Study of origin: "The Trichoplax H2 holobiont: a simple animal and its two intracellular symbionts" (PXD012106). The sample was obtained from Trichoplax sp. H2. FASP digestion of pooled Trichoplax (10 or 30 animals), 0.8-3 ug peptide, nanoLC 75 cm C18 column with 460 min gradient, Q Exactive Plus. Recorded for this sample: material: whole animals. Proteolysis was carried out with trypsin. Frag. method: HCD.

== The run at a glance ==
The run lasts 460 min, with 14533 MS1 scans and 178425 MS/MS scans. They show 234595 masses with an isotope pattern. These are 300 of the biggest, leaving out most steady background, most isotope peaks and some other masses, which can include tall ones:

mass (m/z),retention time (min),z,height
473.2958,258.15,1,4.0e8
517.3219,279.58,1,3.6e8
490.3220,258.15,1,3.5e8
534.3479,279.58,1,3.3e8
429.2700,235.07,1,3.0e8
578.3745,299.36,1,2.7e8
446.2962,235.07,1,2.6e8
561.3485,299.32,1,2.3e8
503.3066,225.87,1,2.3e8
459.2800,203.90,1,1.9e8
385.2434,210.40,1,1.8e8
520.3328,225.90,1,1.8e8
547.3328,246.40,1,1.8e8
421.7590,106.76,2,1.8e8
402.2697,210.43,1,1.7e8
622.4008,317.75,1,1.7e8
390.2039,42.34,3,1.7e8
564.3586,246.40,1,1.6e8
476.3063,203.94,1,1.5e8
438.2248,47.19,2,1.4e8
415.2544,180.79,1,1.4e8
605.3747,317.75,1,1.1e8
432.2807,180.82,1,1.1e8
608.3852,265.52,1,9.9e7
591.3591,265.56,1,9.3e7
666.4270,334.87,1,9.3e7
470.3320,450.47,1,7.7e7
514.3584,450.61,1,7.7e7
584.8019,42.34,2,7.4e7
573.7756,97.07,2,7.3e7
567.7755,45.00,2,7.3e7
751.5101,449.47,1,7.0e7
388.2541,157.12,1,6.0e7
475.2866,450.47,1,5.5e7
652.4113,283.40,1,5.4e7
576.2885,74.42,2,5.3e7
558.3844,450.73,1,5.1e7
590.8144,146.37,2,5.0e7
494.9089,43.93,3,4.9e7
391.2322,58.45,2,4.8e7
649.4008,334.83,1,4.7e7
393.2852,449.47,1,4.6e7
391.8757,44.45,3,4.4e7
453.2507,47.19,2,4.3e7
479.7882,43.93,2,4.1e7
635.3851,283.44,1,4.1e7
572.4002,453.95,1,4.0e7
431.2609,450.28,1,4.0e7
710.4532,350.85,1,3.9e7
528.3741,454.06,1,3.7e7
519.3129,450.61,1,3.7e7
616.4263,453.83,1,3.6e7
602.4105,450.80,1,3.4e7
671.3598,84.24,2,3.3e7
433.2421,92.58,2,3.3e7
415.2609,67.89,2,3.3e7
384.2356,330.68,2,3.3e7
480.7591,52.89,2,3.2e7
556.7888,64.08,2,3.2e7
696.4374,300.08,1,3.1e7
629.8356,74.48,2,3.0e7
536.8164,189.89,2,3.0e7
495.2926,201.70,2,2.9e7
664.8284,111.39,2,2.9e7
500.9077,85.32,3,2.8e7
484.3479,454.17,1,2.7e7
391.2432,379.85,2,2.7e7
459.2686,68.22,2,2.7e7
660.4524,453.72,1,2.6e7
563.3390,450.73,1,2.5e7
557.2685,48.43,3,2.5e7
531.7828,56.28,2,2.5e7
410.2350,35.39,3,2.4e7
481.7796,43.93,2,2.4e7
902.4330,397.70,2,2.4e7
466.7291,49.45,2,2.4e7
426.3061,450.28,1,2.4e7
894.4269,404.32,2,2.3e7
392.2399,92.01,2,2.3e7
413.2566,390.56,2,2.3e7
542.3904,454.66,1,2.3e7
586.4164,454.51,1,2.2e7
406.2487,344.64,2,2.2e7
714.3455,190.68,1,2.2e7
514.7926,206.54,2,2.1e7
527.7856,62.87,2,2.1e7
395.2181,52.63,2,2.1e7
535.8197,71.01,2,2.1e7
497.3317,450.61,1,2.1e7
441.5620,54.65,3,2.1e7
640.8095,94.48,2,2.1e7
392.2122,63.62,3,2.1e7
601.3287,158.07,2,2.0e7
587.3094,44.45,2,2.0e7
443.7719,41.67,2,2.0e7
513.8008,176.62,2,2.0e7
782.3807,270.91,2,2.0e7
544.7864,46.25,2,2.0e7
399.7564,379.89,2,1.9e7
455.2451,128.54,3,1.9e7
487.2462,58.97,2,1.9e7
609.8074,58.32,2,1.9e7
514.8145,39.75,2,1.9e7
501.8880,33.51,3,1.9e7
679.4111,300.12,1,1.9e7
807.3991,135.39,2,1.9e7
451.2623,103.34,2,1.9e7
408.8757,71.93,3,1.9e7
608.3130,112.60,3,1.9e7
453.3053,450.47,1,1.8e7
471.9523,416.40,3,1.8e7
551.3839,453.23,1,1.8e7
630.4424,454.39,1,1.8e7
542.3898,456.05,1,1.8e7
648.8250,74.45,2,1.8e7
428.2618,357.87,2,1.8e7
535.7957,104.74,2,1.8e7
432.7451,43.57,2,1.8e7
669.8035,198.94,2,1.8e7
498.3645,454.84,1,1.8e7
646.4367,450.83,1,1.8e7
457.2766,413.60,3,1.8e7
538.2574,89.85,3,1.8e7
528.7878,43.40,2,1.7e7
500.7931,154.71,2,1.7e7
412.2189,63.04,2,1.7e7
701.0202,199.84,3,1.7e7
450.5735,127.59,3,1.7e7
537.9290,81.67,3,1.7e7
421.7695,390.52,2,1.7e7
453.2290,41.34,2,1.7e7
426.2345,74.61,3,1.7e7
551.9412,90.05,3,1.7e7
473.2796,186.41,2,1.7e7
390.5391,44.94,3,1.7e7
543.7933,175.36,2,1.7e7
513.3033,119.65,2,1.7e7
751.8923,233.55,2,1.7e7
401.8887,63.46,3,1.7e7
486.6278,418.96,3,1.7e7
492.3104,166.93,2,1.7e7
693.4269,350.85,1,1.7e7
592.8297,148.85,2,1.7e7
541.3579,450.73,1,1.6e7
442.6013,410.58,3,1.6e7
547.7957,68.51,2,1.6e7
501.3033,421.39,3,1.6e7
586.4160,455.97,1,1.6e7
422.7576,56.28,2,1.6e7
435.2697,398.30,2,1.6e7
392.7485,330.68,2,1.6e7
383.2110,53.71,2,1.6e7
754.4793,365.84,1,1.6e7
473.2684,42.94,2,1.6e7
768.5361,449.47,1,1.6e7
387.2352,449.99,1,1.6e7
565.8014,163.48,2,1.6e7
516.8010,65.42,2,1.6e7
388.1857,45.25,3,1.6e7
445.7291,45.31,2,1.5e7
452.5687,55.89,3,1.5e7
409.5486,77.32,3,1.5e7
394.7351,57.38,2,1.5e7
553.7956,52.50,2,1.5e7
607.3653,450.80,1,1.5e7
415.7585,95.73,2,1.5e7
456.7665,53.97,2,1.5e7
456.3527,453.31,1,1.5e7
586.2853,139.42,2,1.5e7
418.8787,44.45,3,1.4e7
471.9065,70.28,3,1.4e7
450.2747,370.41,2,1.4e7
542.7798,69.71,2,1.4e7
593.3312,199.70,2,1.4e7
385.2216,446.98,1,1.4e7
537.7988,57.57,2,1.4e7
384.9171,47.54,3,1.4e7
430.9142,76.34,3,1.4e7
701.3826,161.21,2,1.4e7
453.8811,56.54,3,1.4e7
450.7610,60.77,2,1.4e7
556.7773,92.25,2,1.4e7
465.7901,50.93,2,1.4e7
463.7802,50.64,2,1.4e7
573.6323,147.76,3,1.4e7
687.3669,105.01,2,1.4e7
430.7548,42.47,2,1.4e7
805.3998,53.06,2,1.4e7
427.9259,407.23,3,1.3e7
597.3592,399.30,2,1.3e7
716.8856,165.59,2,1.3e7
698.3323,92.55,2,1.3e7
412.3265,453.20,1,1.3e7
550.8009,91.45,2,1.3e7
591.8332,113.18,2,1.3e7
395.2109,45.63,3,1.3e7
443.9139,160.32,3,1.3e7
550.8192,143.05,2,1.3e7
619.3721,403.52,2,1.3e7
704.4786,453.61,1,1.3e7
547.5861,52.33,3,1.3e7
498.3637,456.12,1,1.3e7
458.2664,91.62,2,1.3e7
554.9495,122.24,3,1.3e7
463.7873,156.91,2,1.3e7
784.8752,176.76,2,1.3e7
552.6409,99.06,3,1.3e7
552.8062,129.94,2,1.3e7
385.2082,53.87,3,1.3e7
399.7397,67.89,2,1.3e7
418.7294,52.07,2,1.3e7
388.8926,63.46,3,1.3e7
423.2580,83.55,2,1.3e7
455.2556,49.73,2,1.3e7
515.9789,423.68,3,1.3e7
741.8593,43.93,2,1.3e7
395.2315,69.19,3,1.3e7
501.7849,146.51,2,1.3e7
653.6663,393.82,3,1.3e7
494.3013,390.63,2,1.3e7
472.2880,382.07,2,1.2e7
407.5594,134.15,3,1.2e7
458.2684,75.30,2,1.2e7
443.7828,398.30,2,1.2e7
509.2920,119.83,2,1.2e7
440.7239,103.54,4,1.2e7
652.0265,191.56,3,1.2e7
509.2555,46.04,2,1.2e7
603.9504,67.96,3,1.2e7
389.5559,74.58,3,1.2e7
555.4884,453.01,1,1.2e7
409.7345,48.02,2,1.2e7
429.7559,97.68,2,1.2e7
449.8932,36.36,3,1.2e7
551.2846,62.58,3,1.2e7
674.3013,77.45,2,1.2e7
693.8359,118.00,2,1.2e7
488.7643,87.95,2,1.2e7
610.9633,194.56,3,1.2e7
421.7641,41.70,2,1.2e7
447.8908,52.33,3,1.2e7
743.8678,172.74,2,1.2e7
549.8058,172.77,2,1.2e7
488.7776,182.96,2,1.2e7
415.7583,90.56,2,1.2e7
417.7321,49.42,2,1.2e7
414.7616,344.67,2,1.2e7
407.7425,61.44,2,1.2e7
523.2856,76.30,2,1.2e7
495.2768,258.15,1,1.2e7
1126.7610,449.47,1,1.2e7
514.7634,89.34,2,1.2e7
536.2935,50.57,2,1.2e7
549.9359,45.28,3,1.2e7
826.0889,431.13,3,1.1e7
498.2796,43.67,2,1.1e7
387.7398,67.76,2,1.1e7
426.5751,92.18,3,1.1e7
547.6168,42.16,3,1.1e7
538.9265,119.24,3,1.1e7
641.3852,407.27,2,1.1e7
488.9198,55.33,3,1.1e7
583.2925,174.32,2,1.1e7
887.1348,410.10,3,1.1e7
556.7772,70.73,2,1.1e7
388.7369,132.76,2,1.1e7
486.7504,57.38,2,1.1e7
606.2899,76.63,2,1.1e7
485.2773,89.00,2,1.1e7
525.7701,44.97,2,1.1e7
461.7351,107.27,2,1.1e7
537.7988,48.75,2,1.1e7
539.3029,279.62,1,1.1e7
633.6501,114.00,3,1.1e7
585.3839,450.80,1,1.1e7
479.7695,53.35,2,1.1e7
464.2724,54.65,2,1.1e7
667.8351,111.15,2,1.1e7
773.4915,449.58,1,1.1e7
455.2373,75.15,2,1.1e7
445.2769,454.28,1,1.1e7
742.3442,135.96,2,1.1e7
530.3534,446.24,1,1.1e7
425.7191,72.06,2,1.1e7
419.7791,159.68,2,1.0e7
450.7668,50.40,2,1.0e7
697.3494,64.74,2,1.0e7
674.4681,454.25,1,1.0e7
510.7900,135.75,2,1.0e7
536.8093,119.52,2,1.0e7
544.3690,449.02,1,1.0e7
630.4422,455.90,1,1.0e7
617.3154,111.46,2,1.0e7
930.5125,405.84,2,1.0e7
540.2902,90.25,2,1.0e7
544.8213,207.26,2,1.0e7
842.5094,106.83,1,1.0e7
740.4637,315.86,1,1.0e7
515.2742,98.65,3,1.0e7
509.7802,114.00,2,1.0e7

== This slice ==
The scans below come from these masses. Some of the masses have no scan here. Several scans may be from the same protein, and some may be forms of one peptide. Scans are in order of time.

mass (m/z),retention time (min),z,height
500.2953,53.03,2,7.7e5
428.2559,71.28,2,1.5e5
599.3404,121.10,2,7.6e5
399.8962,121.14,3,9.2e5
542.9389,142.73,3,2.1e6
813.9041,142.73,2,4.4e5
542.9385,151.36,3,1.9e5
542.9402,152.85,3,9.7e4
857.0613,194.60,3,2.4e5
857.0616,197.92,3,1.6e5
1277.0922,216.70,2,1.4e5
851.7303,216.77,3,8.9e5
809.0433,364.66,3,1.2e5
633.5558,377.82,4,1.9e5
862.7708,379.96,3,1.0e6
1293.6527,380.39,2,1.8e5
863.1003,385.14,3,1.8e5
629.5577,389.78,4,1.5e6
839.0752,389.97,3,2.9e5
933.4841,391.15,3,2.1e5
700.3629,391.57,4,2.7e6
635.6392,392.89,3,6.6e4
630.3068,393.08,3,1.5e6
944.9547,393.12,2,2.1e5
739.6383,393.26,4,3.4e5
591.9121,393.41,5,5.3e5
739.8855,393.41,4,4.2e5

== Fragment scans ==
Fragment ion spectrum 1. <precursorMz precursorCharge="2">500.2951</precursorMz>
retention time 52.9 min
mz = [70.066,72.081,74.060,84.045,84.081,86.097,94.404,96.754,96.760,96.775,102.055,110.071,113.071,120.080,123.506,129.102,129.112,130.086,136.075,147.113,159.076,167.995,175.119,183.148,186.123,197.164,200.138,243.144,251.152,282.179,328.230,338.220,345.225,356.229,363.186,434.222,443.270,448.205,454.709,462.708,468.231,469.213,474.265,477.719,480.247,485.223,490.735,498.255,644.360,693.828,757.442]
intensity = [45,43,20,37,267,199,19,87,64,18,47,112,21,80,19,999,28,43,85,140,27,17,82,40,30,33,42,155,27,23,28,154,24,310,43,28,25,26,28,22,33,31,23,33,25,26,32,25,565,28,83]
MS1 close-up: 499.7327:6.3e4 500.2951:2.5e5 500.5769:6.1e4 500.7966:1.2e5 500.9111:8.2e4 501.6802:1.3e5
Peak labels:
y1 +K	147.113
y3 +SE	363.186
y4 +A	434.222
y6 +PL	644.360
y7 +L	757.442
y8^2+ +K	443.270
b3 +GGK	243.144
b4 +L	356.229
y1-H2O	129.102
y1-NH3	130.086
b4-H2O	338.220
a4	328.230
internal-AS	159.076
internal-GK	186.123
internal-PLA	282.179
internal-PLASE	498.255
Imm-P	70.066
Imm-E-H2O	84.045
Imm-K-NH3	84.081
Imm-L/I	86.097
Imm-E	102.055
Candidates: {"GGKLPLASEK": 0.99}
Protein: Hcy-binding domain-containing protein (TRIADDRAFT_63717, B3RR63, Trichoplax adhaerens)

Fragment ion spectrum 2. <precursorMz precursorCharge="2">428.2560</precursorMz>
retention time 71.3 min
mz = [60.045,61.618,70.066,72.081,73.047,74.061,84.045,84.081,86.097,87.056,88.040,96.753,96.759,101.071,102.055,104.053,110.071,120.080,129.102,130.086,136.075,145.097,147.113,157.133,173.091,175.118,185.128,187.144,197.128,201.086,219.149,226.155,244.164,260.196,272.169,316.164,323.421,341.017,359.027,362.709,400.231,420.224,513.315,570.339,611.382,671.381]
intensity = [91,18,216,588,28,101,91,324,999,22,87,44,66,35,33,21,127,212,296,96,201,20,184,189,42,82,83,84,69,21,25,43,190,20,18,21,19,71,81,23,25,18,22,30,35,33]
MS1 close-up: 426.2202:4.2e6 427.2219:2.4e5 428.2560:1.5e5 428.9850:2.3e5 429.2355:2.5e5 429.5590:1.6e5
Peak labels:
y1 +R	175.118
y2 +P	272.169
y3 +Q	400.231
y4 +L	513.315
y5 +G	570.339
y6 +T	671.381
b2 +LA	185.128
y7-H2O^2+	362.709
a2	157.133
Imm-P	70.066
Imm-T	74.061
Imm-Q-NH3	84.045
Imm-L/I	86.097
Imm-Q	101.071
Candidates: {"LATGLQPR": 0.99}
Protein: Flavin-containing monooxygenase (TRIADDRAFT_24469, B3RTM0, Trichoplax adhaerens)

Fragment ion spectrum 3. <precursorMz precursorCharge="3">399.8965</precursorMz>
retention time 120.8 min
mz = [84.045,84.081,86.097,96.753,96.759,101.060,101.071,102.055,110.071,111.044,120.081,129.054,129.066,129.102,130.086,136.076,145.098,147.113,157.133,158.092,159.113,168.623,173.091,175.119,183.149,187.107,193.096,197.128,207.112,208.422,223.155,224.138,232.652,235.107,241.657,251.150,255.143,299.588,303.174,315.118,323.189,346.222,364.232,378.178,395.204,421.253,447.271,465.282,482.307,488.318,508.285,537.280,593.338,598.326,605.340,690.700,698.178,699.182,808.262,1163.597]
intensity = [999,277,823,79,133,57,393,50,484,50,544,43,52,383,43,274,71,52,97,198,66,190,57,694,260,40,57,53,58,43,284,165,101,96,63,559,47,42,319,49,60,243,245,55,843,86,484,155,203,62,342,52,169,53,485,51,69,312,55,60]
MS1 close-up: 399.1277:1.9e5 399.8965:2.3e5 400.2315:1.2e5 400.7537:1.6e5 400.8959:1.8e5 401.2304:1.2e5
Peak labels:
y1 +R	175.119
y3 +GY	395.204
y4 +L	508.285
y5 +P	605.340
y5^2+	303.174
b2 +HL	251.150
b3 +I	364.232
b4 +T	465.282
b5 +Q	593.338
y1-NH3	158.092
y3-NH3	378.178
b3-H2O	346.222
b4-H2O	447.271
b4-H2O^2+	224.138
a2	223.155
Imm-Q-NH3	84.045
Imm-L/I	86.097
Imm-Q	101.071
Imm-H	110.071
Imm-Y	136.076
Candidates: {"HLITQPLGYR": 0.99}
Protein: Hcy-binding domain-containing protein (TRIADDRAFT_63717, B3RR63, Trichoplax adhaerens)

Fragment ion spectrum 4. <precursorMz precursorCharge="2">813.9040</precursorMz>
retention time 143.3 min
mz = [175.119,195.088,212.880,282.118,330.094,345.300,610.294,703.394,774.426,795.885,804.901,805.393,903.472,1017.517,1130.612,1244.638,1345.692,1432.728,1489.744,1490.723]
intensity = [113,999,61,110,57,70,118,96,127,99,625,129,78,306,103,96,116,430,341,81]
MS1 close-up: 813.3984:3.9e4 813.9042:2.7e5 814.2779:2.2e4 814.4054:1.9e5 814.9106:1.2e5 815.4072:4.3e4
Peak labels:
y1 +R	175.119
y6	703.394
y7 +A	774.426
y8 +E	903.472
y9 +N	1017.517
y10 +I	1130.612
y11 +N	1244.638
y12 +T	1345.692
y13 +S	1432.728
y14 +G	1489.744
b2 +HG	195.088
b3 +S	282.118
b6 +TNI	610.294
precursor-H2O^2+	804.901
precursor-NH3^2+	805.393
Candidates: {"HGSTNINEAAC[+57.0215]LLAR": 0.99}
Protein: Hcy-binding domain-containing protein (TRIADDRAFT_63717, B3RR63, Trichoplax adhaerens)

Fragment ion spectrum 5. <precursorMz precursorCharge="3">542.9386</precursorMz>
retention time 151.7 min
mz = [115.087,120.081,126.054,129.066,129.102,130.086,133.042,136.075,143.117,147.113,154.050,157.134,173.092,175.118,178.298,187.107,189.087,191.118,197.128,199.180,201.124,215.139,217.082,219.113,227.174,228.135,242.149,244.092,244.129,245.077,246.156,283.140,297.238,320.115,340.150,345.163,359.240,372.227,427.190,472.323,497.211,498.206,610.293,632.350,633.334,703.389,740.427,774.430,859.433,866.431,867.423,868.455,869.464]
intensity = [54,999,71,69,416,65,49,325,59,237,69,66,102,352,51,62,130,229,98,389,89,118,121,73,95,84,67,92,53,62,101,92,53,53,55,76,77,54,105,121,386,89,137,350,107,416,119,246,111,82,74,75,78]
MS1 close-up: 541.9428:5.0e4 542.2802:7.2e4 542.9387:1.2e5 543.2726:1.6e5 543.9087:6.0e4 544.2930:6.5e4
The same neutral mass as scan 4, at another charge, but 8 min later. Recurring here: that scan's b6, y1, y6 and y7.
Peak labels:
y1 +R	175.118
y2 +A	246.156
y3 +L	359.240
y4 +L	472.323
y5 +C[+57.0215]	632.350
y6 +A	703.389
y7 +A	774.430
b5	497.211
b6 +I	610.293
b8^2+ +NE	427.190
Imm-C(cam)	133.042
Candidates: {"HGSTNINEAAC[+57.0215]LLAR": 0.99}
Protein: Hcy-binding domain-containing protein (TRIADDRAFT_63717, B3RR63, Trichoplax adhaerens)

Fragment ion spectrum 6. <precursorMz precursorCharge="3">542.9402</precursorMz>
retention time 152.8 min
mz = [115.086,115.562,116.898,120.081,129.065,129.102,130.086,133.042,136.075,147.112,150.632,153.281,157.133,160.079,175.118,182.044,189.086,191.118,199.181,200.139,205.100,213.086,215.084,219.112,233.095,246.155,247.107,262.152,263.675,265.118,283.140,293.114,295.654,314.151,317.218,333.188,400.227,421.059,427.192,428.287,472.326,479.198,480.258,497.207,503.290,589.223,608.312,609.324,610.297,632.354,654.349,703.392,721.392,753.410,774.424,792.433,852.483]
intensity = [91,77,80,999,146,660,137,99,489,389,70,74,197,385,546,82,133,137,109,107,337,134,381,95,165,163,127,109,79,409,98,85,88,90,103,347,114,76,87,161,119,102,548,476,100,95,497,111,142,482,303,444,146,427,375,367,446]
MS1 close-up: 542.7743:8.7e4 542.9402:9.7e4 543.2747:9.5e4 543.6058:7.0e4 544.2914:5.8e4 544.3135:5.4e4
The same precursor as scan 5. Recurring here: that scan's b6, b8^2+, y1, y2, y4, y5, y6 and y7.
Peak labels:
y1 +R	175.118
y2 +A	246.155
y4 +LL	472.326
y5 +C[+57.0215]	632.354
y6 +A	703.392
y7 +A	774.424
b5	497.207
b6 +I	610.297
b8^2+ +NE	427.192
b5-H2O	479.198
Imm-C(cam)	133.042
Candidates: {"HGSTNINEAAC[+57.0215]LLAR": 0.99}
Protein: Hcy-binding domain-containing protein (TRIADDRAFT_63717, B3RR63, Trichoplax adhaerens)
Likely co-fragmented peptide: EYALQFASR (2+, m/z 542.77): y2 262.152, b2 293.114, y3 333.188, y4 480.258, y5 608.312, y6 721.392, y7 792.433

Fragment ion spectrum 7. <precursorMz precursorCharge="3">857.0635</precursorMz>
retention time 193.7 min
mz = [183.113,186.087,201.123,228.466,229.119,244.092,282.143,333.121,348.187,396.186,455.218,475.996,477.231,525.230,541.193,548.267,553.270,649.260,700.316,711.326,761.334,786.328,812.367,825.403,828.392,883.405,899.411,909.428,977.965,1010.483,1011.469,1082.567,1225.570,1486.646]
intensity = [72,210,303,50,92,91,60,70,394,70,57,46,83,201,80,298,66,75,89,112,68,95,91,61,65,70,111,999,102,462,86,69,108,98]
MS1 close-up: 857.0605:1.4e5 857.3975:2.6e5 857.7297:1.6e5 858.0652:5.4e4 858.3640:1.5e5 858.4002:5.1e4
Peak labels:
y4	348.187
y5 +E	477.231
y6 +A	548.267
y7 +Y	711.326
y8 +T	812.367
y9 +P	909.428
y9^2+	455.218
y10 +T	1010.483
y12 +SQ	1225.570
y15 +GGM[+15.9949]	1486.646
b2 +EV	229.119
b8	786.328
b9 +L	899.411
b3-H2O	282.143
b4-H2O	396.186
b5-H2O	525.230
a2	201.123
internal-AN	186.087
internal-NE	244.092
internal-AGGM[+15.9949]	333.121
Candidates: {"EVANEGDALIAGGM[+15.9949]SQTPTYAEGGSK": 0.90}
Protein: Hcy-binding domain-containing protein (TRIADDRAFT_63717, B3RR63, Trichoplax adhaerens)

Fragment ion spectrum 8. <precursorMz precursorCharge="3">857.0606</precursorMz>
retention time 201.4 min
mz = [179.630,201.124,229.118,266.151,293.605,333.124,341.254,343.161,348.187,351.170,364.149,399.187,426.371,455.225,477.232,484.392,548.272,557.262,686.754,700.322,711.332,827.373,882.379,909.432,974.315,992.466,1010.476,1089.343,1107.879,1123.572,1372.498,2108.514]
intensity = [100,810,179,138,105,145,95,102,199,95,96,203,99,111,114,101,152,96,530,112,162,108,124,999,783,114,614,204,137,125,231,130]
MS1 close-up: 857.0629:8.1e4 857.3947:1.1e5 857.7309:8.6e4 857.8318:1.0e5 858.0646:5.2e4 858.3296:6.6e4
Same precursor as scan 7, but 8 min later. Recurring here: that scan's b2, y4, y5, y6, y7, y9, y9^2+ and y10.
Peak labels:
y4	348.187
y5 +E	477.232
y6 +A	548.272
y7 +Y	711.332
y9 +PT	909.432
y9^2+	455.225
y10 +T	1010.476
b2 +EV	229.118
y10-H2O	992.466
y17-NH3^2+	827.373
b9-NH3	882.379
a2	201.124
internal-AGGM[+15.9949]	333.124
internal-YAE	364.149
Candidates: {"EVANEGDALIAGGM[+15.9949]SQTPTYAEGGSK": 0.90}
Protein: Hcy-binding domain-containing protein (TRIADDRAFT_63717, B3RR63, Trichoplax adhaerens)

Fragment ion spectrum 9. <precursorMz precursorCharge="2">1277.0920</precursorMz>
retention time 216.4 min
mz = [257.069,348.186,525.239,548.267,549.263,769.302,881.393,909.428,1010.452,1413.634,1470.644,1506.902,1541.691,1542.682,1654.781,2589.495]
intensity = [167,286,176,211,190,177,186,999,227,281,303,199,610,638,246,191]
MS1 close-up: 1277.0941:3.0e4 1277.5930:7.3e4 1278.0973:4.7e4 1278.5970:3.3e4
Compared with scan 8, the neutral mass is about 15.99 Da lighter. Recurring here: that scan's y4, y6 and y9.
Peak labels:
y4	348.186
y6 +AE	548.267
y9 +PTY	909.428
y14	1413.634
y15 +G	1470.644
y16 +A	1541.691
y17 +I	1654.781
b5-H2O	525.239
b8-NH3	769.302
b9-H2O	881.393
y16 isotope	1542.682
Candidates: {"EVANEGDALIAGGMSQTPTYAEGGSK": 0.90}
Protein: Hcy-binding domain-containing protein (TRIADDRAFT_63717, B3RR63, Trichoplax adhaerens)

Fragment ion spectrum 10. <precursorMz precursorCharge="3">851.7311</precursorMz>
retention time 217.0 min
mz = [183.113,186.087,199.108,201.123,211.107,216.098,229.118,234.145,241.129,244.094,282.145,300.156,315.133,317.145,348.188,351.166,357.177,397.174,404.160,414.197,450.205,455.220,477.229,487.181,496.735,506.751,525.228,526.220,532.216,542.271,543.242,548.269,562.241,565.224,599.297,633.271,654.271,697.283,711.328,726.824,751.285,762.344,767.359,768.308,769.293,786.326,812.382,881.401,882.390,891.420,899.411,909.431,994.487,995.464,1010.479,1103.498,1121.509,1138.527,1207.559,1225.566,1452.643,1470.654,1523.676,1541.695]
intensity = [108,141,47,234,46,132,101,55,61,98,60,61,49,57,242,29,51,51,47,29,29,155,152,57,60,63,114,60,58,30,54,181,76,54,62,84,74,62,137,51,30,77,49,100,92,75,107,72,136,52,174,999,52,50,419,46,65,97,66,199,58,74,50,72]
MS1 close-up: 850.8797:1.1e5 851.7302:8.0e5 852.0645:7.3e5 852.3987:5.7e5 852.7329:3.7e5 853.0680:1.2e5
Same neutral mass as scan 9, at another charge. Recurring here: that scan's y4, y6, y9, y15 and y16.
Peak labels:
y2 +SK	234.145
y4 +GG	348.188
y5 +E	477.229
y6 +A	548.269
y7 +Y	711.328
y8 +T	812.382
y9 +P	909.431
y9^2+	455.220
y10 +T	1010.479
y11 +Q	1138.527
y12 +S	1225.566
y15 +GGM	1470.654
y16 +A	1541.695
b2 +EV	229.118
b3 +A	300.156
b4 +N	414.197
b5 +E	543.242
b8 +GDA	786.326
b9 +L	899.411
y9-H2O	891.420
y10-H2O^2+	496.735
y11-NH3	1121.509
y12-H2O	1207.559
y15-H2O	1452.643
y15-H2O^2+	726.824
y16-H2O	1523.676
y16-H2O^2+	762.344
b2-H2O	211.107
b3-H2O	282.145
b4-NH3	397.174
b5-H2O	525.228
b5-NH3	526.220
b7-H2O	697.283
b8-H2O	768.308
b8-NH3	769.293
b9-H2O	881.401
b9-NH3	882.390
b10-H2O	994.487
b10-NH3	995.464
a2	201.123
internal-AN	186.087
internal-TP	199.108
internal-SQ	216.098
internal-NE	244.094
internal-SQT	317.145
internal-GDAL	357.177
internal-GMSQ	404.160
Candidates: {"EVANEGDALIAGGMSQTPTYAEGGSK": 0.99}
Protein: Hcy-binding domain-containing protein (TRIADDRAFT_63717, B3RR63, Trichoplax adhaerens)

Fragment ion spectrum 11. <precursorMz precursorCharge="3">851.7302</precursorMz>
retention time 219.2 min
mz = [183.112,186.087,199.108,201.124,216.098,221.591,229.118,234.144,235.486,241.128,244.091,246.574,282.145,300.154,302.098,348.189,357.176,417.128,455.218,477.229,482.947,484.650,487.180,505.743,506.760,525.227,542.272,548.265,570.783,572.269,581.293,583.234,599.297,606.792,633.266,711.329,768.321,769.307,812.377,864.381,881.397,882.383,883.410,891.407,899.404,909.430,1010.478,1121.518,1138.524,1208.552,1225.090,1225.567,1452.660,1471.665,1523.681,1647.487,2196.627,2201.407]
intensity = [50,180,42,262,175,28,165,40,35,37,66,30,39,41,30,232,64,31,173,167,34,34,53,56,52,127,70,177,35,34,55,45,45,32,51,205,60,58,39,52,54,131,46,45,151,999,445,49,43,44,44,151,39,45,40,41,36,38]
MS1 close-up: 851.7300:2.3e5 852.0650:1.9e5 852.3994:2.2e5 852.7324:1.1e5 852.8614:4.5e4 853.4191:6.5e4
The same neutral mass as scan 9, in a different charge state, but 3 min later. Recurring here: that scan's y4, y6 and y9.
Peak labels:
y2 +SK	234.144
y4 +GG	348.189
y5 +E	477.229
y6 +A	548.265
y7 +Y	711.329
y8 +T	812.377
y9 +P	909.430
y9^2+	455.218
y10 +T	1010.478
y10^2+	505.743
y11 +Q	1138.524
y12 +S	1225.567
b2 +EV	229.118
b3 +A	300.154
b9	899.404
y11-NH3	1121.518
y12-NH3	1208.552
y16-H2O	1523.681
b3-H2O	282.145
b5-H2O	525.227
b6-NH3	583.234
b8-H2O	768.321
b9-H2O	881.397
b9-NH3	882.383
a2	201.124
internal-AN	186.087
internal-TP	199.108
internal-SQ	216.098
internal-NE	244.091
internal-EGD	302.098
internal-GDAL	357.176
Candidates: {"EVANEGDALIAGGMSQTPTYAEGGSK": 0.99}
Protein: Hcy-binding domain-containing protein (TRIADDRAFT_63717, B3RR63, Trichoplax adhaerens)

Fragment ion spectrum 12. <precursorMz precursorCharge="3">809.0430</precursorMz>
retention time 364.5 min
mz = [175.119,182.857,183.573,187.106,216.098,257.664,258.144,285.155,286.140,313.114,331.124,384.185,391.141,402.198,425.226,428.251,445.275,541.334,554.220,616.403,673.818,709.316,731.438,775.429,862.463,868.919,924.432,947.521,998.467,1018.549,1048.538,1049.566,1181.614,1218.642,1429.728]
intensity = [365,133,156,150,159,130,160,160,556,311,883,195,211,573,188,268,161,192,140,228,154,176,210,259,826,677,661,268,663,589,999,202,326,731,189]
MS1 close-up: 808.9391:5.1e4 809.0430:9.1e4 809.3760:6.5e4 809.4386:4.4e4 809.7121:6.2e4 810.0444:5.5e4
Peak labels:
y1 +R	175.119
y6	731.438
y8 +SE	947.521
y9 +A	1018.549
y10 +Y	1181.614
y12 +TF	1429.728
y14^2+ +C[+57.0215]F	868.919
y16^2+ +MQ	998.467
b3 +AGS	216.098
b4 +D	331.124
y15-NH3^2+	924.432
b4-H2O	313.114
Candidates: {"AGSDVMQC[+57.0215]FTFYASEDKLTVR": 0.99}
Protein: Hcy-binding domain-containing protein (TRIADDRAFT_63717, B3RR63, Trichoplax adhaerens)

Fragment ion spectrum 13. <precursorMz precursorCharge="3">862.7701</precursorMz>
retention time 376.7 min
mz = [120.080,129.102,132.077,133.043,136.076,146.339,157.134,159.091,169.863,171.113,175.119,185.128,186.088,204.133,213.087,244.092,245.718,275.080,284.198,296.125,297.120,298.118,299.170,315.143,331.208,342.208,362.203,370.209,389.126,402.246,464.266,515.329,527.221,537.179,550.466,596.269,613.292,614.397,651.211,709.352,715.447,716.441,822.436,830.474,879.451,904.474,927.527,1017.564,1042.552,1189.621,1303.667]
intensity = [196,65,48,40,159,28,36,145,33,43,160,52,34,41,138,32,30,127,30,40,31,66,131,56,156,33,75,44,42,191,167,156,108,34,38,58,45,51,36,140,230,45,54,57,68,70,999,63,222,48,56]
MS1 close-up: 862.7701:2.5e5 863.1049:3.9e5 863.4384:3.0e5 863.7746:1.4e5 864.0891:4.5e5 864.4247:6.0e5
Peak labels:
y1 +R	175.119
y3 +GV	331.208
y4 +A	402.246
y5 +L	515.329
y6 +V	614.397
y7 +T	715.447
y8 +D	830.474
y9 +P	927.527
y9^2+	464.266
y10 +D	1042.552
y11 +F	1189.621
y12 +N	1303.667
b2 +LA	185.128
b3 +N	299.170
b4 +A	370.209
b7 +GAD	613.292
b7-NH3	596.269
b8-NH3	709.352
b9-NH3	822.436
b10-NH3	879.451
a2	157.134
internal-IG	171.113
internal-AN	186.088
internal-DP	213.087
internal-GAD	244.092
internal-NC[+57.0215]	275.080
internal-IIG	284.198
internal-NC[+57.0215]N	389.126
internal-C[+57.0215]NFD	537.179
Imm-F	120.080
Imm-C(cam)	133.043
Candidates: {"LANAGADIIGINC[+57.0215]NFDPDTVLAGVR": 0.99}
Protein: Hcy-binding domain-containing protein (TRIADDRAFT_63717, B3RR63, Trichoplax adhaerens)

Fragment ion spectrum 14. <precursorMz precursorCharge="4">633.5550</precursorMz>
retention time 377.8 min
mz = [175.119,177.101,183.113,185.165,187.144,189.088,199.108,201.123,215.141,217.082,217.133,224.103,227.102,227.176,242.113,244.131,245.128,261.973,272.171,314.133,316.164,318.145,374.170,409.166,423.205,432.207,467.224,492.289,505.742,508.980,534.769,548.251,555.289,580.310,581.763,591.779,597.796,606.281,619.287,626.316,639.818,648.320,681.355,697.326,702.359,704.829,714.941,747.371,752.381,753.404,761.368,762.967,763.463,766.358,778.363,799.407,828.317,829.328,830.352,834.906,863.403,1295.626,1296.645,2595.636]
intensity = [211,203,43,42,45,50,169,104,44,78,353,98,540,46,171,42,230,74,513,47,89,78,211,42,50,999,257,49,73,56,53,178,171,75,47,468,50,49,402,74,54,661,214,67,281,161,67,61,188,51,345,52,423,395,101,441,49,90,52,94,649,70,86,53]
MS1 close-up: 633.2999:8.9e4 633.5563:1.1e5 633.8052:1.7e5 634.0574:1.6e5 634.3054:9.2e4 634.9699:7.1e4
Peak labels:
y1 +R	175.119
y2 +P	272.171
y4 +M[+15.9949]E	548.251
y5 +A	619.287
y6 +F	766.358
y7 +P	863.403
y7^2+	432.207
y8^2+ +F	505.742
y20^3+	778.363
b2 +TP	199.108
b3 +D	314.133
b11^2+	591.779
b12 +I	1295.626
b12^2+	648.320
b14^2+ +PE	761.368
b15^2+ +F	834.906
y5-CH4SO	555.289
y6-CH4SO	702.359
y7-CH4SO	799.407
y7-H2O^2+	423.205
b7-NH3^2+	374.170
b12-NH3^2+	639.818
internal-FP-CO	217.133
internal-PE	227.102
internal-FP	245.128
internal-PFA	316.164
Candidates: {"TPDANKHGFVDIPEFPFAM[+15.9949]EPR": 0.99}
Protein: Hcy-binding domain-containing protein (TRIADDRAFT_63717, B3RR63, Trichoplax adhaerens)

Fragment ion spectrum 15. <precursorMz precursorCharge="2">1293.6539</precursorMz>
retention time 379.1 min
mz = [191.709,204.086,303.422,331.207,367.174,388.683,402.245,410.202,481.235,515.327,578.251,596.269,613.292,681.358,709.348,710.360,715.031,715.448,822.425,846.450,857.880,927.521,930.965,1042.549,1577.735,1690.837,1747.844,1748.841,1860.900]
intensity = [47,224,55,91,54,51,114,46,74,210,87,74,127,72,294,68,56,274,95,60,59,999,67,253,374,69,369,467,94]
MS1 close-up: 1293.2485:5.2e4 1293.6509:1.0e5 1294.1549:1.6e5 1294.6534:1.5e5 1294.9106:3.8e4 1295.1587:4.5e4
The same neutral mass as scan 13, at another charge, but 2 min later. Shared peaks include scan 13's b7, y3, y4, y5, y7, y9 and y10.
Peak labels:
y3 +GVR	331.207
y4 +A	402.245
y5 +L	515.327
y7 +TV	715.448
y9 +PD	927.521
y10 +D	1042.549
y14	1577.735
y15 +I	1690.837
y16 +G	1747.844
y17 +I	1860.900
y17^2+	930.965
b7	613.292
b5-NH3	410.202
b6-NH3	481.235
b7-NH3	596.269
b8-NH3	709.348
b9-NH3	822.425
y16 isotope	1748.841
Candidates: {"LANAGADIIGINC[+57.0215]NFDPDTVLAGVR": 0.90}
Protein: Hcy-binding domain-containing protein (TRIADDRAFT_63717, B3RR63, Trichoplax adhaerens)

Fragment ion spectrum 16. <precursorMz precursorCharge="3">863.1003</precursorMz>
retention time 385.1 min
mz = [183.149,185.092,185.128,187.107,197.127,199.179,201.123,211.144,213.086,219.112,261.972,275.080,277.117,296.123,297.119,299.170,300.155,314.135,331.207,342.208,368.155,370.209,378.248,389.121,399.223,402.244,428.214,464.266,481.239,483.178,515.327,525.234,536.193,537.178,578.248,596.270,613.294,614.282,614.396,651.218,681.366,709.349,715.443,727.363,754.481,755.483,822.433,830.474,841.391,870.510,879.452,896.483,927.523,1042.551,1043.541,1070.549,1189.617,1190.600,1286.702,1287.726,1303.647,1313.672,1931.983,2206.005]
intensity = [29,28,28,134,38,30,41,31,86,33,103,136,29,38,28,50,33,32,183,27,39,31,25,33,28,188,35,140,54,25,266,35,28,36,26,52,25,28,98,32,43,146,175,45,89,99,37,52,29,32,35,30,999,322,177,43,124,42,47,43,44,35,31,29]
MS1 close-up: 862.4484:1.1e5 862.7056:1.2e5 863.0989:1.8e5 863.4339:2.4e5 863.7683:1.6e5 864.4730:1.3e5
Against scan 15, this peptide measures about 0.99 Da heavier. Recurring here: that scan's y3, y4, y5, y7, y9 and y10. Moved by the same mass: scan 15's b7 to 614.282.
Peak labels:
y3 +GVR	331.207
y4 +A	402.244
y5 +L	515.327
y6 +V	614.396
y7 +T	715.443
y8 +D	830.474
y9 +P	927.523
y9^2+	464.266
y10 +D	1042.551
y11 +F	1189.617
y12 +N	1303.647
b2 +LA	185.128
b3 +N[+0.9840]	300.155
b5 +AG	428.214
b7 +AD	614.282
b8 +I	727.363
b6-H2O	481.239
b7-H2O	596.270
b8-H2O	709.349
b9-H2O	822.433
b10-H2O	879.452
internal-DP-CO	185.092
internal-TV	201.123
internal-DP	213.086
internal-NC[+57.0215]	275.080
internal-PDT-H2O	296.123
internal-PDT	314.135
internal-NC[+57.0215]N	389.121
internal-DIIG	399.223
internal-NC[+57.0215]NF	536.193
internal-C[+57.0215]NFD	537.178
Candidates: {"LAN[+0.9840]AGADIIGINC[+57.0215]NFDPDTVLAGVR": 0.55}
Protein: Hcy-binding domain-containing protein (TRIADDRAFT_63717, B3RR63, Trichoplax adhaerens), if the peptide is right

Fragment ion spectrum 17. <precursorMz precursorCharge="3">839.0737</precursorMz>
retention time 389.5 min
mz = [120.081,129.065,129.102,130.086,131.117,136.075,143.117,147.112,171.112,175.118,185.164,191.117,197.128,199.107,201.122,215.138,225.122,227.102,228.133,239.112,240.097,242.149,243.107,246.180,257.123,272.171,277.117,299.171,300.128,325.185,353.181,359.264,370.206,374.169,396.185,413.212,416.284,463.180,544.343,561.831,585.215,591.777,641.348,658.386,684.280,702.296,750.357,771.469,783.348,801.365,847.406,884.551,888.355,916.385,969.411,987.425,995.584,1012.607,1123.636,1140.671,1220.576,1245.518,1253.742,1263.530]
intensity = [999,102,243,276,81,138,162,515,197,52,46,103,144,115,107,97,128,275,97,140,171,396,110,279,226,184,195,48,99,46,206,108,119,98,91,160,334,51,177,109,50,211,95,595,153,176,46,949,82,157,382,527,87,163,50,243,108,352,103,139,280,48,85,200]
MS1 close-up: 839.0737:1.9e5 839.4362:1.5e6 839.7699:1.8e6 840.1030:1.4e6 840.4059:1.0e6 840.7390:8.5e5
Compared with scan 14, this peptide measures about 15.99 Da lighter. Shared peaks include scan 14's b2, b11^2+, y1 and y2. Moved by the same mass: scan 14's y6 to 750.357, y7 to 847.406.
Peak labels:
y1 +R	175.118
y2 +P	272.171
y6	750.357
y7 +P	847.406
y10 +PEF	1220.576
b2 +TP	199.107
b11^2+	591.777
b7-NH3^2+	374.169
a2	171.112
Imm-F	120.081
Candidates: {"TPDANKHGFVDIPEFPFAMEPR": 0.90}
Protein: Hcy-binding domain-containing protein (TRIADDRAFT_63717, B3RR63, Trichoplax adhaerens)
Likely co-fragmented peptide: VAGTDEEVDAFELQQILNQGLVK (3+, m/z 839.44): y1 147.112, b3 228.133, y2 246.180, y3 359.264, y4 416.284, y5 544.343, y6 658.386, b7 702.296, y7 771.469, b8 801.365, y8 884.551, b9 916.385, b10 987.425, y9 1012.607, y10 1140.671, b12 1263.530

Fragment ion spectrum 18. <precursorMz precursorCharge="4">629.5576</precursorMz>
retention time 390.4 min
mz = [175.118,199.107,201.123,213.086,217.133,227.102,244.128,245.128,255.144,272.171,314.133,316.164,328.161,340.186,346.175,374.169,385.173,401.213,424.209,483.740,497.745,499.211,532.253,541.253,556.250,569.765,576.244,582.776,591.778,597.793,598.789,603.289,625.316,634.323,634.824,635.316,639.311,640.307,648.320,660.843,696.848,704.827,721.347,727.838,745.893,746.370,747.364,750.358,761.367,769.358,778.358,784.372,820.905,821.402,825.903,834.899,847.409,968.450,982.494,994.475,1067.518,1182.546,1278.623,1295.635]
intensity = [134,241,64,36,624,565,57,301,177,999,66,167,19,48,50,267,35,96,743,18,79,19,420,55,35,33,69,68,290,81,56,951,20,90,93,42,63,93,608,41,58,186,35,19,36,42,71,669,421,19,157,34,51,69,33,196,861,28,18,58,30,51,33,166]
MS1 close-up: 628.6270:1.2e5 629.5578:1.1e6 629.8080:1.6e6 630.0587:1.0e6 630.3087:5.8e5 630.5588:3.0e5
The same neutral mass as scan 17, at another charge. Recurring here: scan 17's b2, b11^2+, y1, y2, y6 and y7.
Peak labels:
y1 +R	175.118
y2 +P	272.171
y3 +E	401.213
y4 +M	532.253
y5 +A	603.289
y6 +F	750.358
y7 +P	847.409
y7^2+	424.209
y8 +F	994.475
y8^2+	497.745
b2 +TP	199.107
b3 +D	314.133
b4 +A	385.173
b5 +N	499.211
b9	968.450
b10 +V	1067.518
b11 +D	1182.546
b11^2+	591.778
b12 +I	1295.635
b12^2+	648.320
b13^2+ +P	696.848
b14^2+ +E	761.367
b15^2+ +F	834.899
y2-NH3	255.144
b7-NH3^2+	374.169
b11-H2O^2+	582.776
b12-H2O^2+	639.311
b15-H2O^2+	825.903
internal-PD	213.086
internal-FP-CO	217.133
internal-PE	227.102
internal-FP	245.128
internal-PFA	316.164
internal-IPE	340.186
internal-PFAME	576.244
Candidates: {"TPDANKHGFVDIPEFPFAMEPR": 0.99}
Protein: Hcy-binding domain-containing protein (TRIADDRAFT_63717, B3RR63, Trichoplax adhaerens)

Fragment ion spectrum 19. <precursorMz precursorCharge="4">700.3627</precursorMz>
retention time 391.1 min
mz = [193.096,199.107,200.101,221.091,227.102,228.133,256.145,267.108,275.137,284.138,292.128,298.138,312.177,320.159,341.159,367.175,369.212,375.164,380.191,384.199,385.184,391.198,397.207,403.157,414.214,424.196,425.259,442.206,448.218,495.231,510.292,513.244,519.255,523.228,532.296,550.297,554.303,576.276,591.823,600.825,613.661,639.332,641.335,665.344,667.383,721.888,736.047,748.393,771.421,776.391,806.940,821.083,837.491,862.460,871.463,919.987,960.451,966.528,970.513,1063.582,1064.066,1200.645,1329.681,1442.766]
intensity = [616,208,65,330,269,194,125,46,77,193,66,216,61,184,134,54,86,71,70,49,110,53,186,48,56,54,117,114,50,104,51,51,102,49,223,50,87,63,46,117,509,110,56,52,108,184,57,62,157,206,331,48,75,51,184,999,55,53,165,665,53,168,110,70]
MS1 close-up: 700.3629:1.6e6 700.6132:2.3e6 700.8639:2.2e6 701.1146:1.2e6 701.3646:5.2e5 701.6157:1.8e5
Peak labels:
y2 +HR	312.177
y3 +L	425.259
y4 +E	554.303
y5 +L	667.383
y7 +AV	837.491
y8 +E	966.528
y9 +P	1063.582
y9^2+	532.296
y10 +H	1200.645
y10^2+	600.825
y11 +E	1329.681
y11^2+	665.344
y12 +I	1442.766
y12^2+	721.888
y13^2+ +V	771.421
y14^2+ +A	806.940
y15^2+ +E	871.463
y16^2+ +P	919.987
y16^3+	613.661
y17^2+ +T	970.513
b2 +GY	221.091
b3 +V	320.159
b4 +Q	448.218
b5 +A	519.255
b6 +G	576.276
b9 +PWT	960.451
y10-H2O^2+	591.823
y15-H2O^2+	862.460
a2	193.096
internal-TP	199.107
internal-QA	200.101
internal-PE	227.102
internal-VQ	228.133
internal-PW-CO	256.145
internal-EH	267.108
internal-PW	284.138
internal-PEA	298.138
internal-GPW	341.159
internal-PWT-H2O	367.175
internal-IEH	380.191
internal-PWT	385.184
internal-YVQ	391.198
internal-PEAV	397.207
internal-GPWT	442.206
internal-PEAVI	510.292
internal-PEAVIE	639.332
Candidates: {"GYVQAGPWTPEAVIEHPEAVLELHR": 0.99}
Protein: Hcy-binding domain-containing protein (TRIADDRAFT_63717, B3RR63, Trichoplax adhaerens)

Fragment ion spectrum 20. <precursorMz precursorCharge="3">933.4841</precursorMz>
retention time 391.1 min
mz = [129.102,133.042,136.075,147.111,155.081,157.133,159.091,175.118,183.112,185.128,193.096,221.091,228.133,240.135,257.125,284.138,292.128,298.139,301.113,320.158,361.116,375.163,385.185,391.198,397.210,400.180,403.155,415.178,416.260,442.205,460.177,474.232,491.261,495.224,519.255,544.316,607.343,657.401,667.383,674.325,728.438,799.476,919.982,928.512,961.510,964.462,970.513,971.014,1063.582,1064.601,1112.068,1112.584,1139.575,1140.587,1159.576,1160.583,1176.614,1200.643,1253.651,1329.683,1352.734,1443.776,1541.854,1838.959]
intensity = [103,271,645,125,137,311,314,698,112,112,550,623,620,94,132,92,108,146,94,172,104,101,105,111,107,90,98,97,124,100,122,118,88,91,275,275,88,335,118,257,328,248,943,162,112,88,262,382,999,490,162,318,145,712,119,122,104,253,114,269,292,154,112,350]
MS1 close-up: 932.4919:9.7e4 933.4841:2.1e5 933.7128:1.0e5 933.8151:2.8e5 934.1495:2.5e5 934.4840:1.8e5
Same neutral mass as scan 19, at another charge and at about the same time. The peaks in common include scan 19's b3, b5, y5, y9, y10, y11, y16^2+ and y17^2+.
Peak labels:
y1 +R	175.118
y5	667.383
y9	1063.582
y10 +H	1200.643
y11 +E	1329.683
y13 +VI	1541.854
y16 +PEA	1838.959
y16^2+	919.982
y17^2+ +T	970.513
y19^2+ +PW	1112.068
y20^2+ +G	1140.587
b2 +GY	221.091
b3 +V	320.158
b5 +QA	519.255
y17-H2O^2+	961.510
a2	193.096
a5	491.261
internal-GP	155.081
internal-VQ	228.133
internal-QAG	257.125
internal-PW	284.138
internal-PEA	298.139
internal-PWT	385.185
internal-YVQ	391.198
internal-GPWT	442.205
Imm-Y	136.075
Imm-W	159.091
y17^2+ isotope	971.014
Candidates: {"GYVQAGPWTPEAVIEHPEAVLELHR": 0.99}
Protein: Hcy-binding domain-containing protein (TRIADDRAFT_63717, B3RR63, Trichoplax adhaerens)

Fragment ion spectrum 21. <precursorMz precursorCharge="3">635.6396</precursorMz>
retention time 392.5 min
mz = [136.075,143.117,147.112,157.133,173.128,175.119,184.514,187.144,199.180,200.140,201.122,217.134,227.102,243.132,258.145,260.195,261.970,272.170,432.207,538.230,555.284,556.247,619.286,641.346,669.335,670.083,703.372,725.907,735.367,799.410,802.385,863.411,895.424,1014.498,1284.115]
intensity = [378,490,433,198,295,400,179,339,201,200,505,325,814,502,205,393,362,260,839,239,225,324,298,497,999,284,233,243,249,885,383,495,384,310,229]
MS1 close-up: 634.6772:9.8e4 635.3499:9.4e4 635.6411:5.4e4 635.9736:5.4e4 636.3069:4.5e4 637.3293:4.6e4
Relative to scan 14, this peptide measures about 626.29 Da lighter. Recurring here: that scan's y1, y2, y5, y7 and y7^2+. Moved by the same mass: scan 14's b12 to 669.335 (b6 here).
Peak labels:
y1 +R	175.119
y2 +P	272.170
y5 +AM[+15.9949]E	619.286
y7 +PF	863.411
y7^2+	432.207
b5	556.247
b6 +I	669.335
b8 +PE	895.424
y5-CH4SO	555.284
y7-CH4SO	799.410
Candidates: {"HGFVDIPEFPFAM[+15.9949]EPR": 0.90}
Protein: Hcy-binding domain-containing protein (TRIADDRAFT_63717, B3RR63, Trichoplax adhaerens)

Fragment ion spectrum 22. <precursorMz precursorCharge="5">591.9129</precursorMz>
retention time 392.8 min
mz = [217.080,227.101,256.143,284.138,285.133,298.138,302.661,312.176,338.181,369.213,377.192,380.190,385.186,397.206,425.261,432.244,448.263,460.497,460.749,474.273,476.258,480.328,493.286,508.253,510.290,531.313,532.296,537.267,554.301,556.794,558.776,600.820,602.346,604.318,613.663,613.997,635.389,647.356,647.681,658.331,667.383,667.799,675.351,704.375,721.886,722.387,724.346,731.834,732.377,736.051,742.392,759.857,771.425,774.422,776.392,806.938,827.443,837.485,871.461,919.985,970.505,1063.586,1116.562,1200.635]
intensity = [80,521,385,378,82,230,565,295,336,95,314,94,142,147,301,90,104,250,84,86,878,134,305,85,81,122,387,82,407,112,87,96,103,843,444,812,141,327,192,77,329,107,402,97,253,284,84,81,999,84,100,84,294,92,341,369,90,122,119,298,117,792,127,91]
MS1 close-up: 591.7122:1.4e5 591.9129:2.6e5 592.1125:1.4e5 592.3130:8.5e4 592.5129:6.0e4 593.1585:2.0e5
Peak labels:
y2 +HR	312.176
y3 +L	425.261
y4 +E	554.301
y5 +L	667.383
y7 +AV	837.485
y9 +PE	1063.586
y9^2+	532.296
y10 +H	1200.635
y10^2+	600.820
y12^2+ +IE	721.886
y13^2+ +V	771.425
y14^2+ +A	806.938
y15^2+ +E	871.461
y16^2+ +P	919.985
y16^3+	613.663
y17^2+ +T	970.505
y17^3+	647.356
b3 +RGY	377.192
b4 +V	476.258
b5 +Q	604.318
b5^2+	302.661
b6 +A	675.351
b6^2+	338.181
b7 +G	732.377
b9^2+ +PW	508.253
b10 +T	1116.562
b10^2+	558.776
y4-NH3	537.267
b6-NH3	658.331
a4	448.263
a7	704.375
internal-PE	227.101
internal-PW-CO	256.143
internal-PW	284.138
internal-PEA	298.138
internal-IEH	380.190
internal-PWT	385.186
internal-PEAV	397.206
internal-PEAVI	510.290
y16^3+ isotope	613.997
y12^2+ isotope	722.387
Candidates: {"RGYVQAGPWTPEAVIEHPEAVLELHR at M+1": 0.99}
Protein: Hcy-binding domain-containing protein (TRIADDRAFT_63717, B3RR63, Trichoplax adhaerens)

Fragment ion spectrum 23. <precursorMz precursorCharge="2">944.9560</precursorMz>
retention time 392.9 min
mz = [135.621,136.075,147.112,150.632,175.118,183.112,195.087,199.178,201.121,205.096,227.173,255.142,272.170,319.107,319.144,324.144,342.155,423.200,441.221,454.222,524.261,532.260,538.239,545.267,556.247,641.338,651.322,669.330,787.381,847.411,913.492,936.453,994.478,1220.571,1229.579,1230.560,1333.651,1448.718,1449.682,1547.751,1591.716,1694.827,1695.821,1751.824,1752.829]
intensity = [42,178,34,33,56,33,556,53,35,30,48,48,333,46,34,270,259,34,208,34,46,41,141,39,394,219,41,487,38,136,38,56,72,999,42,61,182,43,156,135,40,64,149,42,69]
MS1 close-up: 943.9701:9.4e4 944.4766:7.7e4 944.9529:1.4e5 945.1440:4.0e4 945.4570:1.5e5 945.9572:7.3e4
Compared with scan 21, this peptide measures about 16.00 Da lighter. Recurring here: scan 21's b5, b6, y1 and y2. Moved by the same mass: that scan's y7 to 847.411.
Peak labels:
y1 +R	175.118
y2 +P	272.170
y4 +ME	532.260
y7 +PFA	847.411
y8 +F	994.478
y10 +PE	1220.571
y11 +I	1333.651
y13 +VD	1547.751
y14 +F	1694.827
y15 +G	1751.824
b2 +HG	195.087
b3 +F	342.155
b4 +V	441.221
b5 +D	556.247
b6 +I	669.330
y2-NH3	255.142
b3-H2O	324.144
b5-H2O	538.239
b6-H2O	651.322
a6	641.338
internal-GF	205.096
y15 isotope	1752.829
Candidates: {"HGFVDIPEFPFAMEPR": 0.99}
Protein: Hcy-binding domain-containing protein (TRIADDRAFT_63717, B3RR63, Trichoplax adhaerens)

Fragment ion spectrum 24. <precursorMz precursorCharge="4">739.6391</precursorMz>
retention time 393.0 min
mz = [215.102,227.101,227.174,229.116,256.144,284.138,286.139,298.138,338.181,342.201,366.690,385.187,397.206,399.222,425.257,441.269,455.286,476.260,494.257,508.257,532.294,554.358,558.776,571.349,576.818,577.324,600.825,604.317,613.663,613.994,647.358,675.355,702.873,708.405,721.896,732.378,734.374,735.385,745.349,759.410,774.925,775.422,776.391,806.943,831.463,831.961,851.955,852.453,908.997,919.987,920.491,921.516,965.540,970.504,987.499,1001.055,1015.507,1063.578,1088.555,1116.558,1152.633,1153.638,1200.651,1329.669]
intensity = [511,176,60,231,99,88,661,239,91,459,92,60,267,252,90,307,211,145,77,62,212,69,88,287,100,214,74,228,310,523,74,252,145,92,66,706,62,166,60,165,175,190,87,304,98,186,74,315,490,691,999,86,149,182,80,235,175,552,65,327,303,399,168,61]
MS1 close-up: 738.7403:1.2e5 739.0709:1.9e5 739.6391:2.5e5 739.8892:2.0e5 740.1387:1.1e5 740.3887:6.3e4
Peak labels:
y3 +LHR	425.257
y9	1063.578
y9^2+	532.294
y10 +H	1200.651
y10^2+	600.825
y11 +E	1329.669
y12^2+ +I	721.896
y14^2+ +AV	806.943
y16^2+ +PE	919.987
y16^3+	613.663
y17^2+ +T	970.504
y17^3+	647.358
b4	476.260
b5 +Q	604.317
b6 +A	675.355
b6^2+	338.181
b7 +G	732.378
b7^2+	366.690
b9 +PW	1015.507
b9^2+	508.257
b10 +T	1116.558
b10^2+	558.776
a10	1088.555
internal-PEA	298.138
internal-VIE	342.201
internal-PWT	385.187
internal-PEAV	397.206
internal-VLEL	455.286
y16^3+ isotope	613.994
y16^2+ isotope	920.491
Candidates: {"RGYVQAGPWTPEAVIEHPEAVLELHR at M+1": 0.90}
Protein: Hcy-binding domain-containing protein (TRIADDRAFT_63717, B3RR63, Trichoplax adhaerens)

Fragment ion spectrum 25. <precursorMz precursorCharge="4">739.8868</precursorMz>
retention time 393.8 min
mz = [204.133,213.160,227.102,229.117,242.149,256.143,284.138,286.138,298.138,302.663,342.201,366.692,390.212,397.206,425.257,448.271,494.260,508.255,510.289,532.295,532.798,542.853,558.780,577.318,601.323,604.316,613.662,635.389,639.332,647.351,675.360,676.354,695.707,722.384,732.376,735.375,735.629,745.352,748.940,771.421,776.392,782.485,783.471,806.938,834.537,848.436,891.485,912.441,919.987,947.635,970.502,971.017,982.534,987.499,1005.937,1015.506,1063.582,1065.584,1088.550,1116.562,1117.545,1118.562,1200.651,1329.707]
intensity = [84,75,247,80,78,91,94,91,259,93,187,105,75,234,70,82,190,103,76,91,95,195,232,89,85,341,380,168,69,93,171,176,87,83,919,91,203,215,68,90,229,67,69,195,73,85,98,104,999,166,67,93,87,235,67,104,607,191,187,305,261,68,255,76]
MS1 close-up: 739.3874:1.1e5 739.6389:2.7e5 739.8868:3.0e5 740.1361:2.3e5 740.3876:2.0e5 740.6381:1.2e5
Peak labels:
y3 +LHR	425.257
y9	1063.582
y9^2+	532.295
y10 +H	1200.651
y13^2+ +VIE	771.421
y14^2+ +A	806.938
y16^2+ +PE	919.987
y16^3+	613.662
y17^2+ +T	970.502
y17^3+	647.351
b5	604.316
b5^2+	302.663
b6 +A	675.360
b7 +G	732.376
b7^2+	366.692
b9 +PW	1015.506
b9^2+	508.255
b10 +T	1116.562
b10^2+	558.780
internal-VI	213.160
internal-PE	227.102
internal-PW-CO	256.143
internal-PW	284.138
internal-PEA	298.138
internal-VIE	342.201
internal-PEAV	397.206
internal-PEAVI	510.289
internal-PEAVIE	639.332
y9^2+ isotope	532.798
Candidates: {"RGYVQAGPWTPEAVIEHPEAVLELHR at M+2": 0.90}
Protein: Hcy-binding domain-containing protein (TRIADDRAFT_63717, B3RR63, Trichoplax adhaerens)

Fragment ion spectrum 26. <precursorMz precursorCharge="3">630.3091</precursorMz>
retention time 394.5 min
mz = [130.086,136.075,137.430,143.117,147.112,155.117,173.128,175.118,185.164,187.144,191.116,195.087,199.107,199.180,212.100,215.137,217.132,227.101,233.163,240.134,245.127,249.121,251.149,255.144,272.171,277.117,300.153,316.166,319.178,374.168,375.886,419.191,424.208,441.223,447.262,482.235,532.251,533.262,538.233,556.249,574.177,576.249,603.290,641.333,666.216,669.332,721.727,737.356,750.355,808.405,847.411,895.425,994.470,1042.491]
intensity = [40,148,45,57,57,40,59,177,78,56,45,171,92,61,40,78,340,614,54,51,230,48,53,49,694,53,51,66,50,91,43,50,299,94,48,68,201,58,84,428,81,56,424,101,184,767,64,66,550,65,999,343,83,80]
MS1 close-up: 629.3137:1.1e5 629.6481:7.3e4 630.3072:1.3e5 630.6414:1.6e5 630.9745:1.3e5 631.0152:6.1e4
Same neutral mass as scan 23, in a different charge state, but 2 min later. Shared peaks include that scan's b4, b5, b6, y1, y2, y4, y7 and y8.
Peak labels:
y1 +R	175.118
y2 +P	272.171
y4 +ME	532.251
y5 +A	603.290
y6 +F	750.355
y7 +P	847.411
y7^2+	424.208
y8 +F	994.470
b2 +HG	195.087
b4 +FV	441.223
b5 +D	556.249
b6 +I	669.332
b8 +PE	895.425
b9 +F	1042.491
y2-NH3	255.144
b5-H2O	538.233
a6	641.333
internal-PE-CO	199.107
internal-FP-CO	217.132
internal-PE	227.101
internal-FP	245.127
internal-EF-CO	249.121
internal-EF	277.117
internal-PFA	316.166
internal-PEF	374.168
internal-GFVD	419.191
internal-PFAME	576.249
Candidates: {"HGFVDIPEFPFAMEPR": 0.99}
Protein: Hcy-binding domain-containing protein (TRIADDRAFT_63717, B3RR63, Trichoplax adhaerens)

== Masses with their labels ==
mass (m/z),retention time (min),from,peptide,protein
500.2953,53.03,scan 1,GGKLPLASEK,Hcy-binding domain-containing protein (B3RR63)
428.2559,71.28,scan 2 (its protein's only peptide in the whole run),LATGLQPR,Flavin-containing monooxygenase (B3RTM0) (rests on one peptide)
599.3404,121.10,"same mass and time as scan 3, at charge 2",HLITQPLGYR,Hcy-binding domain-containing protein (B3RR63)
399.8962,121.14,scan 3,HLITQPLGYR,Hcy-binding domain-containing protein (B3RR63)
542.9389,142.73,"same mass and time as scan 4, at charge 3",HGSTNINEAAC[+57.0215]LLAR,Hcy-binding domain-containing protein (B3RR63)
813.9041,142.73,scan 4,HGSTNINEAAC[+57.0215]LLAR,Hcy-binding domain-containing protein (B3RR63)
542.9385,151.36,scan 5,HGSTNINEAAC[+57.0215]LLAR,Hcy-binding domain-containing protein (B3RR63)
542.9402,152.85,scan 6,HGSTNINEAAC[+57.0215]LLAR,Hcy-binding domain-containing protein (B3RR63)
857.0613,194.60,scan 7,EVANEGDALIAGGM[+15.9949]SQTPTYAEGGSK,Hcy-binding domain-containing protein (B3RR63)
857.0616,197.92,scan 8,EVANEGDALIAGGM[+15.9949]SQTPTYAEGGSK,Hcy-binding domain-containing protein (B3RR63)
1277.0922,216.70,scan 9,EVANEGDALIAGGMSQTPTYAEGGSK,Hcy-binding domain-containing protein (B3RR63)
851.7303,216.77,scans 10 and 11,EVANEGDALIAGGMSQTPTYAEGGSK,Hcy-binding domain-containing protein (B3RR63)
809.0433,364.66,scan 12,AGSDVMQC[+57.0215]FTFYASEDKLTVR,Hcy-binding domain-containing protein (B3RR63)
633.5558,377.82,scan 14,TPDANKHGFVDIPEFPFAM[+15.9949]EPR,Hcy-binding domain-containing protein (B3RR63)
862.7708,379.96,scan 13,LANAGADIIGINC[+57.0215]NFDPDTVLAGVR,Hcy-binding domain-containing protein (B3RR63)
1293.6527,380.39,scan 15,LANAGADIIGINC[+57.0215]NFDPDTVLAGVR,Hcy-binding domain-containing protein (B3RR63)
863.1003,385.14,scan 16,LAN[+0.9840]AGADIIGINC[+57.0215]NFDPDTVLAGVR (uncertain),"Hcy-binding domain-containing protein (B3RR63), if the peptide is right"
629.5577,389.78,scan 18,TPDANKHGFVDIPEFPFAMEPR,Hcy-binding domain-containing protein (B3RR63)
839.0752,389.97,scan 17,TPDANKHGFVDIPEFPFAMEPR,Hcy-binding domain-containing protein (B3RR63)
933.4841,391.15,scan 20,GYVQAGPWTPEAVIEHPEAVLELHR,Hcy-binding domain-containing protein (B3RR63)
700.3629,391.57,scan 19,GYVQAGPWTPEAVIEHPEAVLELHR,Hcy-binding domain-containing protein (B3RR63)
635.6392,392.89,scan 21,HGFVDIPEFPFAM[+15.9949]EPR,Hcy-binding domain-containing protein (B3RR63)
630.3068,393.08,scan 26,HGFVDIPEFPFAMEPR,Hcy-binding domain-containing protein (B3RR63)
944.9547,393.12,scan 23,HGFVDIPEFPFAMEPR,Hcy-binding domain-containing protein (B3RR63)
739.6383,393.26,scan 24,RGYVQAGPWTPEAVIEHPEAVLELHR at M+1,Hcy-binding domain-containing protein (B3RR63)
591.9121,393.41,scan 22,RGYVQAGPWTPEAVIEHPEAVLELHR at M+1,Hcy-binding domain-containing protein (B3RR63)
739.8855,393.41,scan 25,RGYVQAGPWTPEAVIEHPEAVLELHR at M+2,Hcy-binding domain-containing protein (B3RR63)

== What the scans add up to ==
- Scans 1, 3, 4, 5, 6, 7, 8, 9, 10, 11, 12, 13, 14, 15, 17, 18, 19, 20, 21, 22, 23, 24, 25 and 26: 10 peptides of Hcy-binding domain-containing protein (TRIADDRAFT_63717, B3RR63, Trichoplax adhaerens). These scans cover residues 27-52, 57-77, 84-124, 195-219, 233-264 and 309-318 of its 368 residues. Scan 16 may belong here too.